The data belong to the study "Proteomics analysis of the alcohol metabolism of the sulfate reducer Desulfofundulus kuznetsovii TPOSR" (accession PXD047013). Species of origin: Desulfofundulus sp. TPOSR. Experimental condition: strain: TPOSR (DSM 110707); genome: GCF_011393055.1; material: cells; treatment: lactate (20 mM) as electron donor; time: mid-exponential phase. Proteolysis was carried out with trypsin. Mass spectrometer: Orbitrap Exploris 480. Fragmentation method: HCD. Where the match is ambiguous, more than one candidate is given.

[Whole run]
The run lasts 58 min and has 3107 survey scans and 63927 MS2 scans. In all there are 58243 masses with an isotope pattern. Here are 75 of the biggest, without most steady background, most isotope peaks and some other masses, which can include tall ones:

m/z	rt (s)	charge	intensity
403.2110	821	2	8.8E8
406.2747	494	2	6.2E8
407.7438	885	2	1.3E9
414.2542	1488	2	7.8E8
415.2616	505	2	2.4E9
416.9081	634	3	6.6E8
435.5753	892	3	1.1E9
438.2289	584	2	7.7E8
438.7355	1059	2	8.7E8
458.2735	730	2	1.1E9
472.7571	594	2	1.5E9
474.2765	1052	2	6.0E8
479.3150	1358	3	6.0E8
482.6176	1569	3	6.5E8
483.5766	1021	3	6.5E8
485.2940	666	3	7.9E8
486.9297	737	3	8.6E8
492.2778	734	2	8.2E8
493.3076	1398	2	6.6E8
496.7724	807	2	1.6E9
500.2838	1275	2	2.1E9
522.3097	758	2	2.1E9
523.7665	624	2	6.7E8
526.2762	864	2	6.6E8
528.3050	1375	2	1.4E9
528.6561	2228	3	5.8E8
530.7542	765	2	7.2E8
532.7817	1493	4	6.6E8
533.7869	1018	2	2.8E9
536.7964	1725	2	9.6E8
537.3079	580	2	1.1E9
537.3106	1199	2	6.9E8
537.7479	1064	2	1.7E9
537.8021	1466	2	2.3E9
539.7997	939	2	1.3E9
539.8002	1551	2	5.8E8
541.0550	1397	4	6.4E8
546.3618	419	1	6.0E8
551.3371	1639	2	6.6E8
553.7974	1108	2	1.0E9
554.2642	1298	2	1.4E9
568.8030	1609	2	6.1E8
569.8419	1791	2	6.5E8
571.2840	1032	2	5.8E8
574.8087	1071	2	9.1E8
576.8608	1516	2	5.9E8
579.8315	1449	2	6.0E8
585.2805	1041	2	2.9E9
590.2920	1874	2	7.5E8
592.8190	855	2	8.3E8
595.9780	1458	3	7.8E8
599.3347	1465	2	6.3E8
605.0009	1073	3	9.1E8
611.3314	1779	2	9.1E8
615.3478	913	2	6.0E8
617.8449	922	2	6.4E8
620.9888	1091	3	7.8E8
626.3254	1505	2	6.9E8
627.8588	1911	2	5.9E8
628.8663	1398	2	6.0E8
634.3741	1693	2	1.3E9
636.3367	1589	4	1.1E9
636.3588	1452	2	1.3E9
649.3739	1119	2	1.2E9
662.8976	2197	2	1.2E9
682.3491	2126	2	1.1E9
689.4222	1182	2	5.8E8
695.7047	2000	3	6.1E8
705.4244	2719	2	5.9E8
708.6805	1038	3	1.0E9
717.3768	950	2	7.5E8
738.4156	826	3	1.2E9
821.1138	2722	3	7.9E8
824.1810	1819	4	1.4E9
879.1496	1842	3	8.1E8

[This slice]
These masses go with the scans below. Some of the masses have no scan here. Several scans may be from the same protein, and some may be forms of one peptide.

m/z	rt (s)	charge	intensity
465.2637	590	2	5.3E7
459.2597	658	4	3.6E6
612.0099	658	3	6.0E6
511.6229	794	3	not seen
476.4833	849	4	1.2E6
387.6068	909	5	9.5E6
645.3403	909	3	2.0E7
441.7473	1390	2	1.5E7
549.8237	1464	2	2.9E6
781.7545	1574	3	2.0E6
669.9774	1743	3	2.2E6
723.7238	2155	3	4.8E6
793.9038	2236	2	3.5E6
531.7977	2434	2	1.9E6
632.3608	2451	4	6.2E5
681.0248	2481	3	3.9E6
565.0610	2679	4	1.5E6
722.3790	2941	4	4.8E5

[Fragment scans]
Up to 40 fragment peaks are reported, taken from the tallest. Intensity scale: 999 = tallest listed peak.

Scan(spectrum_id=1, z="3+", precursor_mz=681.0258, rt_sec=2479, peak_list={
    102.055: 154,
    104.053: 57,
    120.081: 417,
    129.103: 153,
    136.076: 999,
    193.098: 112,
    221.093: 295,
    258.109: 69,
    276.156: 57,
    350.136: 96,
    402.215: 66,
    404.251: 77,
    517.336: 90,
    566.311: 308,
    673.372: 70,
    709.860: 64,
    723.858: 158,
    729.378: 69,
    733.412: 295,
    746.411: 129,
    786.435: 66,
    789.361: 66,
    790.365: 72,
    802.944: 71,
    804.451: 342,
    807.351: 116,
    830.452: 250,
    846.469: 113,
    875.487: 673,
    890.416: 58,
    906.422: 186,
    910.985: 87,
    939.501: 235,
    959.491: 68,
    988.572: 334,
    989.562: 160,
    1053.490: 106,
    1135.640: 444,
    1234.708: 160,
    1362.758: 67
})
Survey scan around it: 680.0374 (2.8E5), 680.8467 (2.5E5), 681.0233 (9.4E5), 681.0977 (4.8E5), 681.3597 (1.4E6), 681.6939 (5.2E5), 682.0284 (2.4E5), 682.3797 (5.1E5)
Proposed peptide: YGESLEQVFIAASELKEK (99%)
From: Glutamate synthase domain-containing protein 2 (SAMN02745219_02632, A0A1M6JKA8, Desulfofundulus thermosubterraneus)
Explained peaks:
ion	m/z
y2	276.156
y3	404.251
y4	517.336
y6	733.412
y7	804.451
y8	875.487
y9	988.572
y10	1135.640
y11	1234.708
y12	1362.758
y13++	746.411
y14++	802.944
y15++	846.469
y16++	910.985
y17++	939.501
b2	221.093
b3	350.136
b7	807.351
b8	906.422
b9	1053.490
y1-H2O	129.103
y7-H2O	786.435
y12-NH3++	673.372
a2	193.098
EQ internal	258.109
immonium E	102.055
immonium F	120.081
immonium Y	136.076

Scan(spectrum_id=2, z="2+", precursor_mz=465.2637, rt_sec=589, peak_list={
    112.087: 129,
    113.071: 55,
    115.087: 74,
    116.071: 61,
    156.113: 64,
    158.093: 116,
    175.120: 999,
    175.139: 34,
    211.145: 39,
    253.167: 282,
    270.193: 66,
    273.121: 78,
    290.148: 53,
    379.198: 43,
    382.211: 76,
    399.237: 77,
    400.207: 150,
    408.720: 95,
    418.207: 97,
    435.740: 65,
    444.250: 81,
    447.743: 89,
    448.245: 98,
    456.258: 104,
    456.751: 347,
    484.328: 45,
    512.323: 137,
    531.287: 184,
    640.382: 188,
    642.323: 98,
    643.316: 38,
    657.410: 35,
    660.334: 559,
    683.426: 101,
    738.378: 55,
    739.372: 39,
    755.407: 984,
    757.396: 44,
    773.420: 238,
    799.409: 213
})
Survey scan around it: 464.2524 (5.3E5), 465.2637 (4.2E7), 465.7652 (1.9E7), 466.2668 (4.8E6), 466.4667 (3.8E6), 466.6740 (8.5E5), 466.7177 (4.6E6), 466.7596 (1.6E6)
Proposed peptide: LRELQDR (95%)
From: Aminodeoxyfutalosine synthase (mqnE, A0A1M6J679, Desulfofundulus thermosubterraneus)
Explained peaks:
ion	m/z
y1	175.120
y2	290.148
y3	418.207
y4	531.287
y5	660.334
y6++	408.720
b2	270.193
b3	399.237
b4	512.323
b5	640.382
b6	755.407
y1-NH3	158.093
y2-NH3	273.121
y5-H2O	642.323
y6-NH3	799.409
y6-NH3++	400.207
b2-NH3	253.167
b3-NH3	382.211
b6-NH3	738.378
a4	484.328
precursor-H2O++	456.258
precursor-NH3++	456.751
immonium R-NH3	112.087

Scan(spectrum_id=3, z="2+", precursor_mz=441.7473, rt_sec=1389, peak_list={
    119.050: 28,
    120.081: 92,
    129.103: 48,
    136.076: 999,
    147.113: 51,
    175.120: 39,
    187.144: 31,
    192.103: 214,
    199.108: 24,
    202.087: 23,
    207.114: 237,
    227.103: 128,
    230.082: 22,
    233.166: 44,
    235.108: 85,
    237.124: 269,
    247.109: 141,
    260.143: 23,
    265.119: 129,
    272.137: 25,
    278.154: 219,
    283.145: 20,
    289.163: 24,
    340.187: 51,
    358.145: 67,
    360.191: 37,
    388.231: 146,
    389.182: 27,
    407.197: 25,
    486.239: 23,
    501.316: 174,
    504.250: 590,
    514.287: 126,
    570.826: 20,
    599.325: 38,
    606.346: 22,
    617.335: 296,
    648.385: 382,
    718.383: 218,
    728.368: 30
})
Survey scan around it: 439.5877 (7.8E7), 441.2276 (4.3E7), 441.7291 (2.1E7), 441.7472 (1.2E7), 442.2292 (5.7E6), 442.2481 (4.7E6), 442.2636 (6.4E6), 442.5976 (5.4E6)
Proposed peptide: AYFIVNR (99%)
From: Aminodeoxyfutalosine synthase (mqnE, A0A1M6J679, Desulfofundulus thermosubterraneus)
Explained peaks:
ion	m/z
y1	175.120
y2	289.163
y3	388.231
y4	501.316
y5	648.385
b2	235.108
y2-NH3	272.137
a2	207.114
immonium F	120.081
immonium Y	136.076
Probably mixed in: YTLPEMK/2 at m/z 441.23, with y1 147.113, b2 265.119, y2 278.154, y3 407.197, y4 504.250, y5 617.335, y6 718.383

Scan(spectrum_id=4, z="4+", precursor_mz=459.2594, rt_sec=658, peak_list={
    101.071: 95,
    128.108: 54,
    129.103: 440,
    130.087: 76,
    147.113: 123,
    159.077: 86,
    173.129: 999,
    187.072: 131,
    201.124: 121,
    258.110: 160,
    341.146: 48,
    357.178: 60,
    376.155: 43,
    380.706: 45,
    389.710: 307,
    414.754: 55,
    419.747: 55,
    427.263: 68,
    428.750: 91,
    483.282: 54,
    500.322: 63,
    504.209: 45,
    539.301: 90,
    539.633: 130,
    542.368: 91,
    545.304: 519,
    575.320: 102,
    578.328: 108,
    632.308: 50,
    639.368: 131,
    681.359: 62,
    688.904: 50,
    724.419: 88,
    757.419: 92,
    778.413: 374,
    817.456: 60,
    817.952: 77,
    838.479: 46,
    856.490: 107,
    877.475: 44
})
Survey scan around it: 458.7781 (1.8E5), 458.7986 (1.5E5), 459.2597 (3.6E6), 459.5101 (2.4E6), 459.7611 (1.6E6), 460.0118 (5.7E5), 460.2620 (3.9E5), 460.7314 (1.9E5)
Proposed peptide: TVGEAVKSGKVPNEYKK (99%)
From: Glutamate synthase domain-containing protein 2 (SAMN02745219_02632, A0A1M6JKA8, Desulfofundulus thermosubterraneus)
Explained peaks:
ion	m/z
y1	147.113
y5	681.359
y6	778.413
y6++	389.710
y7	877.475
y10++	575.320
y11++	639.368
y12++	688.904
y13++	724.419
y13+++	483.282
y15++	817.456
y15+++	545.304
y16+++	578.328
b2	201.124
y1-H2O	129.103
y1-NH3	130.087
y6-H2O++	380.706
a2	173.129
GE-CO internal	159.077
GE internal	187.072
GEA internal	258.110
PNE internal	341.146
VGEA internal	357.178
PNEY internal	504.209
PNEYK internal	632.308
y15++ isotope	817.952

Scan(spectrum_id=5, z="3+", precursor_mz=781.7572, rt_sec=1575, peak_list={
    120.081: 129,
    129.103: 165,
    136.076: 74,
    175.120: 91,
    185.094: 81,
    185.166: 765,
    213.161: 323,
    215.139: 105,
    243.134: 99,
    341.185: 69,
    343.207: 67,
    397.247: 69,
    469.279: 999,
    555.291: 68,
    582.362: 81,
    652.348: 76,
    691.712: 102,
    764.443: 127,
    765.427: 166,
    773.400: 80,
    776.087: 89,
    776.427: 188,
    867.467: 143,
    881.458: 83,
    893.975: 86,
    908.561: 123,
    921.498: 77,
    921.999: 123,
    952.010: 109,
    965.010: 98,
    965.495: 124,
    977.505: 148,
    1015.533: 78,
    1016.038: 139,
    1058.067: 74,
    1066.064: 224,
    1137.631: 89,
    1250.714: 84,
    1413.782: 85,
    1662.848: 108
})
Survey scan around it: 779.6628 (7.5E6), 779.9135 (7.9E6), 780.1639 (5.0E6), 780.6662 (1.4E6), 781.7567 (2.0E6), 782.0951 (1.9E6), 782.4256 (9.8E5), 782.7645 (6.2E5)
Proposed peptide: VITTSGEELYIDNPTKIPPAGK (90%)
From: Elongation factor 4 (lepA, A0A1M6ABP5, Desulfofundulus thermosubterraneus)
Explained peaks:
ion	m/z
y5	469.279
y6	582.362
y9	908.561
y11	1137.631
y12	1250.714
y13	1413.782
y17++	921.498
y18++	965.010
y19++	1015.533
y20++	1066.064
b2	213.161
b16++	881.458
y1-H2O	129.103
b4-H2O	397.247
b18-H2O++	977.505
a2	185.166
precursor-NH3+++	776.087
IT internal	215.139
EL internal	243.134
immonium Y	136.076
precursor-NH3+++ isotope	776.427
y17++ isotope	921.999
y19++ isotope	1016.038

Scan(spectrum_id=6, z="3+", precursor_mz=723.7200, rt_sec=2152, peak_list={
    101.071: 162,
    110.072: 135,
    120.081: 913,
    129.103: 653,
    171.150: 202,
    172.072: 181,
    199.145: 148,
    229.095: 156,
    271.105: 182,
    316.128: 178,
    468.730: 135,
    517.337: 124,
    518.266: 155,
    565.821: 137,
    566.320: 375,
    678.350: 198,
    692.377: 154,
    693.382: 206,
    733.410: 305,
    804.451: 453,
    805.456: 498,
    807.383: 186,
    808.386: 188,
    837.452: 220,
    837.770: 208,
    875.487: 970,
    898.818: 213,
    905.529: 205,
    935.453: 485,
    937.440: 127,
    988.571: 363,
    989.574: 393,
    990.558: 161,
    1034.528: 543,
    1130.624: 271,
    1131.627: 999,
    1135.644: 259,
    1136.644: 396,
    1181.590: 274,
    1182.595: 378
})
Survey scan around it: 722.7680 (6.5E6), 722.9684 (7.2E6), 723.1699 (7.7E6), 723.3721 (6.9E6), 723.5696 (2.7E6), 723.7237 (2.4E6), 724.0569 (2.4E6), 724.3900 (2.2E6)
Relative to scan 1, this peptide measures about 128.08 Da heavier. Recurring here: that scan's y4, y6, y7, y8, y9 and y10. Moved by the same mass: scan 1's b7 to 935.453 (b8 here), b8 to 1034.528 (b9 here), b9 to 1181.590 (b10 here).
Proposed peptide: KYGESLEQVFIAASELKEK (99%)
From: Glutamate synthase domain-containing protein 2 (SAMN02745219_02632, A0A1M6JKA8, Desulfofundulus thermosubterraneus)
Explained peaks:
ion	m/z
y4	517.337
y6	733.410
y7	804.451
y8	875.487
y9	988.571
y10	1135.644
b6	678.350
b8	935.453
b9	1034.528
b10	1181.590
y1-H2O	129.103
immonium Q	101.071
immonium F	120.081
y9 isotope	989.574
b10 isotope	1182.595

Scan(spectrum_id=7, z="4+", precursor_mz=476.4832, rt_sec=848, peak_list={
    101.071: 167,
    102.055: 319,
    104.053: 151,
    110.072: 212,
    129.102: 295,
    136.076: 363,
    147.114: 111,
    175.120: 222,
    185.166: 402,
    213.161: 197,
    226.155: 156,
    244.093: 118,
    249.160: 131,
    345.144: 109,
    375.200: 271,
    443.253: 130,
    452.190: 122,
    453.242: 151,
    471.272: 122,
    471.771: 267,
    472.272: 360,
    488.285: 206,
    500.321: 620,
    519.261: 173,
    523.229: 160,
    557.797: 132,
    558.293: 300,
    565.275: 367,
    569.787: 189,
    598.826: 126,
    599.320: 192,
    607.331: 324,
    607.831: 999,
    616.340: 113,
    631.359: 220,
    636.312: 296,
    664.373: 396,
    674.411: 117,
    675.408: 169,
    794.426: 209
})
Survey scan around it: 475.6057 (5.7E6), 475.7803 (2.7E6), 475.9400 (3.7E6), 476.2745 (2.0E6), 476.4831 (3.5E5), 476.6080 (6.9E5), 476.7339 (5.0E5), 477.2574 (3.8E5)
Proposed peptide: IAHDAGAETDQYMPKQK (99%)
From: Aminodeoxyfutalosine synthase (mqnE, A0A1M6J679, Desulfofundulus thermosubterraneus)
Explained peaks:
ion	m/z
y1	147.114
y4	500.321
y5	631.359
y6	794.426
y8++	519.261
y9++	569.787
b6	565.275
b7	636.312
y1-H2O	129.102
DAG internal	244.093
TDQ internal	345.144
immonium Q	101.071
immonium E	102.055
immonium M	104.053
immonium H	110.072
immonium Y	136.076

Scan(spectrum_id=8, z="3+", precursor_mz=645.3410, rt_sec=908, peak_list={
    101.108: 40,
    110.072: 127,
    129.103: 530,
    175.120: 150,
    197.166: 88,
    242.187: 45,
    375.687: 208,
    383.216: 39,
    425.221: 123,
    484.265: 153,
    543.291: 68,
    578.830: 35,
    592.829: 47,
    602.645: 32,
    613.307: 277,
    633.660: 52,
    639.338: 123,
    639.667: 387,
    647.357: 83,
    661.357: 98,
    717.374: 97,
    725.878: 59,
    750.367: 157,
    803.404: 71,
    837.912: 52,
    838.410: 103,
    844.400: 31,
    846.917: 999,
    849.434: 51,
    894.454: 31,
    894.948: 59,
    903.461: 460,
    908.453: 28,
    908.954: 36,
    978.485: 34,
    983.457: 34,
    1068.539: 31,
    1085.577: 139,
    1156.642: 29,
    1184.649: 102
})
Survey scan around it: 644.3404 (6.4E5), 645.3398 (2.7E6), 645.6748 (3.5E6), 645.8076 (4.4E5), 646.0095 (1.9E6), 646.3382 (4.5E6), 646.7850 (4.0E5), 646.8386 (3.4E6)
Proposed peptide: KISGDRWLEVHETAHR (99%)
From: Aminodeoxyfutalosine synthase (mqnE, A0A1M6J679, Desulfofundulus thermosubterraneus)
Explained peaks:
ion	m/z
y1	175.120
y3	383.216
y4	484.265
y5	613.307
y6	750.367
y6++	375.687
y7	849.434
y7++	425.221
y8	978.485
y11++	717.374
y13++	803.404
y14++	846.917
y15++	903.461
y15+++	602.645
b2	242.187
b9	1085.577
b9++	543.291
b10	1184.649
b10++	592.829
b11++	661.357
b12++	725.878
y14-H2O++	837.912
y14-NH3++	838.410
y15-H2O++	894.454
y15-NH3++	894.948
a1	101.108
precursor-H2O+++	639.338
precursor-NH3+++	639.667
immonium H	110.072

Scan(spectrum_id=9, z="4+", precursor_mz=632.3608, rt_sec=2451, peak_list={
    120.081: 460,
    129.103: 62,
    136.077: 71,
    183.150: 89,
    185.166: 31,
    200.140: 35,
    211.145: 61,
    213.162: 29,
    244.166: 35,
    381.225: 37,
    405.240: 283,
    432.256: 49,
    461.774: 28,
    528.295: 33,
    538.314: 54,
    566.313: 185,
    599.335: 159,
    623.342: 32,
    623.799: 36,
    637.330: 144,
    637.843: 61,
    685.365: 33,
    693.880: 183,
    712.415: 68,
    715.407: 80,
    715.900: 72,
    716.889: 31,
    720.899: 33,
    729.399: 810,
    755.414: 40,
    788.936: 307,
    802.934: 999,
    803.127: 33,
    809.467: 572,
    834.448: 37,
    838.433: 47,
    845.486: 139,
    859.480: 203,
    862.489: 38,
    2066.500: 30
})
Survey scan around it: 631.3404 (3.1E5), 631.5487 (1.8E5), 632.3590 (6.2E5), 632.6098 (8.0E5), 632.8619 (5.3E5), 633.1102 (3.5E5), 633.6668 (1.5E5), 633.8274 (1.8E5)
Proposed peptide: LRELQDRTGGFLAFIPLAFHPK (99%)
From: Aminodeoxyfutalosine synthase (mqnE, A0A1M6J679, Desulfofundulus thermosubterraneus)
Explained peaks:
ion	m/z
y2	244.166
y3	381.225
y4	528.295
y5	599.335
y6	712.415
y7	809.467
y7++	405.240
y8++	461.774
b6	755.414
b11++	637.330
b12++	693.880
b13++	729.399
b14++	802.934
b15++	859.480
y1-H2O	129.103
y13-NH3++	720.899
b12-NH3++	685.365
IP-CO internal	183.150
IP internal	211.145
PLAFH internal	566.313
immonium F	120.081

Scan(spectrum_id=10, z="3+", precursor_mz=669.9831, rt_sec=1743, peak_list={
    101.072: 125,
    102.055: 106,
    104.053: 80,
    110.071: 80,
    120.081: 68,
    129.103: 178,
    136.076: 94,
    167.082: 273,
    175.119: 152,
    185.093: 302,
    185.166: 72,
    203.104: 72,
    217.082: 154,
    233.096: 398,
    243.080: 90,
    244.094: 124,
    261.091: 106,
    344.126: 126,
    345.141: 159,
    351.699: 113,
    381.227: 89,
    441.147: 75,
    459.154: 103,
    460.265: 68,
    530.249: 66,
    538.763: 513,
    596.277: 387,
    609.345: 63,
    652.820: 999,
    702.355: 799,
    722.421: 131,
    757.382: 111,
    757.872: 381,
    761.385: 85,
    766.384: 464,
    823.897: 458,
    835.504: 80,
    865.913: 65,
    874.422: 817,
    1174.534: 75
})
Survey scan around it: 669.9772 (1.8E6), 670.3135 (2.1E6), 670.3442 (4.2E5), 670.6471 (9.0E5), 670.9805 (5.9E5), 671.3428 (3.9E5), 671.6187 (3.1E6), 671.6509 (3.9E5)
Proposed peptide: EMTDQVLDQMDLERER (90%)
From: Elongation factor 4 (lepA, A0A1M6ABP5, Desulfofundulus thermosubterraneus)
Explained peaks:
ion	m/z
y1	175.119
y3	460.265
y5++	351.699
y8++	538.763
y9++	596.277
y10++	652.820
y11++	702.355
y12++	766.384
y13++	823.897
y14++	874.422
b2	261.091
y8-NH3++	530.249
y12-H2O++	757.382
y12-NH3++	757.872
y14-NH3++	865.913
b2-H2O	243.080
b3-H2O	344.126
b4-H2O	459.154
a1	102.055
a2	233.096
TD internal	217.082
DQ internal	244.094
TDQ internal	345.141
immonium Q	101.072
immonium M	104.053

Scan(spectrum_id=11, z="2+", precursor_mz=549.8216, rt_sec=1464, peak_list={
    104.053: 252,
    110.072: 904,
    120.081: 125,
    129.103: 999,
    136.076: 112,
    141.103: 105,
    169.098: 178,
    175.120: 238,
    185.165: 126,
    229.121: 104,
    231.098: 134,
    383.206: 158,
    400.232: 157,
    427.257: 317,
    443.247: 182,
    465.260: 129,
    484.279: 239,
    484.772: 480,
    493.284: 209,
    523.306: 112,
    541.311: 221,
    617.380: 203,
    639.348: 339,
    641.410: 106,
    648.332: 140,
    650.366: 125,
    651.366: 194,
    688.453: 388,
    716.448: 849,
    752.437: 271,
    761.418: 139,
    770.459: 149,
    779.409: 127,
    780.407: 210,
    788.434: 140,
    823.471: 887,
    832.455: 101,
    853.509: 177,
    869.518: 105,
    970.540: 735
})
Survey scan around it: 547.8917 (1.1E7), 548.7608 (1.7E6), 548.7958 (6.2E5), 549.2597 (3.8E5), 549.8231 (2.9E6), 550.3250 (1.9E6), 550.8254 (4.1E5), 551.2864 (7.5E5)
Proposed peptide: KFALSYITR (99%)
From: Glutamate synthase domain-containing protein 2 (SAMN02745219_02632, A0A1M6JKA8, Desulfofundulus thermosubterraneus)
Explained peaks:
ion	m/z
y1	175.120
y5	639.348
y6	752.437
y8	970.540
b7	823.471
precursor-NH3++	541.311
immonium F	120.081
immonium Y	136.076

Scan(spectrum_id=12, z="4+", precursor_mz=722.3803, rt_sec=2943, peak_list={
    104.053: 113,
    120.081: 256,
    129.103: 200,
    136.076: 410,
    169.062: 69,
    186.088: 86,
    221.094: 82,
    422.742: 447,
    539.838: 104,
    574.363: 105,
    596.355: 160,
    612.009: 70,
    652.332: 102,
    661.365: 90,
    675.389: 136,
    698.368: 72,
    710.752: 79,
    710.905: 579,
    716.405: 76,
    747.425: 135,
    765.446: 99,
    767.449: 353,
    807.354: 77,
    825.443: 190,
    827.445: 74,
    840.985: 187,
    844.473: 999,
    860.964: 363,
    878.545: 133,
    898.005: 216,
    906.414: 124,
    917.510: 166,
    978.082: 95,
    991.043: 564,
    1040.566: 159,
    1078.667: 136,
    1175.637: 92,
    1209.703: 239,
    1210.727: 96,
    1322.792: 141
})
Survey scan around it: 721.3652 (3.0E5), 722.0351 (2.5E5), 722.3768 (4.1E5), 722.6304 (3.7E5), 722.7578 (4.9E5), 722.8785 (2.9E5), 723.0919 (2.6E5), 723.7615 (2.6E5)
Relative to scan 1, this peptide measures about 845.44 Da heavier. The peaks in common include scan 1's b2, b7 and b8.
Proposed peptide: YGESLEQVFIAASELKEKLGAEAFEK (60%)
From: Glutamate synthase domain-containing protein 2 (SAMN02745219_02632, A0A1M6JKA8, Desulfofundulus thermosubterraneus), if the peptide is right
Explained peaks:
ion	m/z
y15++	825.443
y16++	860.964
y17++	917.510
y17+++	612.009
y18++	991.043
y19++	1040.566
b2	221.094
b7	807.354
b8	906.414
y1-H2O	129.103
immonium F	120.081
immonium Y	136.076
Probably mixed in: KLGPIQQIISMIPGLGNMKK/3 at m/z 722.76, with y7 747.425, y8 844.473, b8 878.545, b10 1078.667, y11 1175.637, b11 1209.703, b12 1322.792

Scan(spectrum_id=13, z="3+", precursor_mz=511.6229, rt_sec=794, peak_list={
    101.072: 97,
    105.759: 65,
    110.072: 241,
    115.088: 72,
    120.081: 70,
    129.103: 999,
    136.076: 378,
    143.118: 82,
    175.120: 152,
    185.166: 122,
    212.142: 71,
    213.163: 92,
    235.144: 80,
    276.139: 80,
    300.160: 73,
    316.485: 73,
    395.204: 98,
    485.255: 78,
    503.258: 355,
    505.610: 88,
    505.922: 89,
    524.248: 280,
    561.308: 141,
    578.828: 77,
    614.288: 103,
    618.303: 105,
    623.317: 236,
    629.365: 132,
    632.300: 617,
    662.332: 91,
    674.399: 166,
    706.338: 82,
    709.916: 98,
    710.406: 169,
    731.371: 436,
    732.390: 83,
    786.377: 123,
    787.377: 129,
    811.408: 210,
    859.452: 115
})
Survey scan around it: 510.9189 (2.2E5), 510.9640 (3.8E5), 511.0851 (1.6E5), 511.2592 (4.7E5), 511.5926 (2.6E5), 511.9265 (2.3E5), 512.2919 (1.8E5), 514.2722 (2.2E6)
Proposed peptide: M[+15.9949]KTALLKVESGSPR (99%)
From: Formate dehydrogenase subunit beta (SAMN02745219_00997, A0A1M6DTW8, Desulfofundulus thermosubterraneus)
Explained peaks:
ion	m/z
y1	175.120
y5	503.258
y6	632.300
y7	731.371
y8	859.452
y12++	629.365
b2	276.139
b5	561.308
b6	674.399
y5-H2O	485.255
y6-H2O	614.288
b2-CH4SO	212.142
precursor-H2O+++	505.610

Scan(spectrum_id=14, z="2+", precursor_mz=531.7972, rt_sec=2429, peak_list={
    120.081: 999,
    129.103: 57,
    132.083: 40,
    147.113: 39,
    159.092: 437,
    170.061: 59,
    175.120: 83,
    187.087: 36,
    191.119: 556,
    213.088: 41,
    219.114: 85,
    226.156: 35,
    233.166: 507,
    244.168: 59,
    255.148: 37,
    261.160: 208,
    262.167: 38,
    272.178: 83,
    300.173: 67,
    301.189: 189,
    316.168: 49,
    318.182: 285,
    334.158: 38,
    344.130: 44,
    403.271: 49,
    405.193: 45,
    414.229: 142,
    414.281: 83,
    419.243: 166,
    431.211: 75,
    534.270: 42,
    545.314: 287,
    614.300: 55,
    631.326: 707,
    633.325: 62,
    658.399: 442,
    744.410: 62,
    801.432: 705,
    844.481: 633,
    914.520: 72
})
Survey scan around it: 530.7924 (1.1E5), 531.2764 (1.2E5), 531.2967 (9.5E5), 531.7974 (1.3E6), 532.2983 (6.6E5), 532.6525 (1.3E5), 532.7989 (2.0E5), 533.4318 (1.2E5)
Proposed peptide: AFWIMIGPK (99%)
From: Aminodeoxyfutalosine synthase (mqnE, A0A1M6J679, Desulfofundulus thermosubterraneus)
Explained peaks:
ion	m/z
y1	147.113
y2	244.168
y3	301.189
y5	545.314
y6	658.399
y7	844.481
b2	219.114
b3	405.193
y1-H2O	129.103
y2-H2O	226.156
y7-NH3++	414.229
a2	191.119
WI-CO internal	272.178
WI internal	300.173
FW internal	334.158
WIM internal	431.211
immonium F	120.081
immonium W	159.092

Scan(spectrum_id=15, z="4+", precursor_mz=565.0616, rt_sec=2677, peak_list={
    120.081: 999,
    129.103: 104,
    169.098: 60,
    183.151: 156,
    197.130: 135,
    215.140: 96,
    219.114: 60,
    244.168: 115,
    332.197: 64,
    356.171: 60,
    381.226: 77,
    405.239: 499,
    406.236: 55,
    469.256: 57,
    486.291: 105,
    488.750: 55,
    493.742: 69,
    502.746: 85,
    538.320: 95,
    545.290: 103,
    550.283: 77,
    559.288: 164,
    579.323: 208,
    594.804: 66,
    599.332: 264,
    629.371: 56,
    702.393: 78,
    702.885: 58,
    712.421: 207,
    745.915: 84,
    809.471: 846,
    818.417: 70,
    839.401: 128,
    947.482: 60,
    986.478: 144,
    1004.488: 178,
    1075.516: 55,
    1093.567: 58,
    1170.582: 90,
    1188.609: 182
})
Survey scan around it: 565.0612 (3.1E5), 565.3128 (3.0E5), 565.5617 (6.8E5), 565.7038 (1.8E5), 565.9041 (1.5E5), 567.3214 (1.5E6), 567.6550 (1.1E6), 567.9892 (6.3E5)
Relative to scan 9, the neutral mass is about 269.20 Da lighter. Shared peaks include scan 9's y2, y3, y5, y6, y7 and y7++. Shifted by that mass, divided by the ion's charge: that scan's b12++ to 559.288 (b10++ here), b13++ to 594.804 (b11++ here).
Proposed peptide: ELQDRTGGFLAFIPLAFHPK (90%)
From: Aminodeoxyfutalosine synthase (mqnE, A0A1M6J679, Desulfofundulus thermosubterraneus)
Explained peaks:
ion	m/z
y2	244.168
y3	381.226
y5	599.332
y6	712.421
y7	809.471
y7++	405.239
b9	1004.488
b9++	502.746
b10++	559.288
b11	1188.609
b11++	594.804
y1-H2O	129.103
b8-H2O	839.401
b9-H2O	986.478
b9-H2O++	493.742
b10-H2O++	550.283
a2	215.140
AF internal	219.114
FLA internal	332.197
AFH internal	356.171
LAFH internal	469.256
immonium F	120.081

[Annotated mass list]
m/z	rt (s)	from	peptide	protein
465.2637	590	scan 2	LRELQDR	mqnE
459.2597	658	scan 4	TVGEAVKSGKVPNEYKK	Glutamate synthase domain-containing protein 2 (A0A1M6JKA8)
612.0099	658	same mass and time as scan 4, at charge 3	TVGEAVKSGKVPNEYKK	Glutamate synthase domain-containing protein 2 (A0A1M6JKA8)
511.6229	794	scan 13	M[+15.9949]KTALLKVESGSPR	Formate dehydrogenase subunit beta (A0A1M6DTW8)
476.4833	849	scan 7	IAHDAGAETDQYMPKQK	mqnE
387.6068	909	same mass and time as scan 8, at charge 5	KISGDRWLEVHETAHR	mqnE
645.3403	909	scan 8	KISGDRWLEVHETAHR	mqnE
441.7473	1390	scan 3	AYFIVNR	mqnE
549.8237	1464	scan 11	KFALSYITR	Glutamate synthase domain-containing protein 2 (A0A1M6JKA8)
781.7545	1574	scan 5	VITTSGEELYIDNPTKIPPAGK	lepA
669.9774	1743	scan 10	EMTDQVLDQMDLERER	lepA
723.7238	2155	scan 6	KYGESLEQVFIAASELKEK	Glutamate synthase domain-containing protein 2 (A0A1M6JKA8)
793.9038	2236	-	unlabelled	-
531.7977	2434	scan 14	AFWIMIGPK	mqnE
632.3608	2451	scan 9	LRELQDRTGGFLAFIPLAFHPK	mqnE
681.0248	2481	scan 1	YGESLEQVFIAASELKEK	Glutamate synthase domain-containing protein 2 (A0A1M6JKA8)
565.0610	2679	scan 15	ELQDRTGGFLAFIPLAFHPK	mqnE
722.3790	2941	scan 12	YGESLEQVFIAASELKEKLGAEAFEK (uncertain)	Glutamate synthase domain-containing protein 2 (A0A1M6JKA8), if the peptide is right

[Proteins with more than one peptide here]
- Scans 1, 4, 6 and 11: 4 peptides of Glutamate synthase domain-containing protein 2 (SAMN02745219_02632, A0A1M6JKA8, Desulfofundulus thermosubterraneus). These scans cover residues 416-450 and 486-494 of its 526 residues. Scan 12 may belong here too.
- Scans 2, 3, 7, 8, 9, 14 and 15: 7 peptides of Aminodeoxyfutalosine synthase (mqnE, A0A1M6J679, Desulfofundulus thermosubterraneus). These scans cover residues 56-62, 196-211, 238-259, 295-303 and 325-341 of its 368 residues.
- Scans 5 and 10: 2 peptides of Elongation factor 4 (lepA, A0A1M6ABP5, Desulfofundulus thermosubterraneus). These scans cover residues 37-52 and 376-397 of its 600 residues.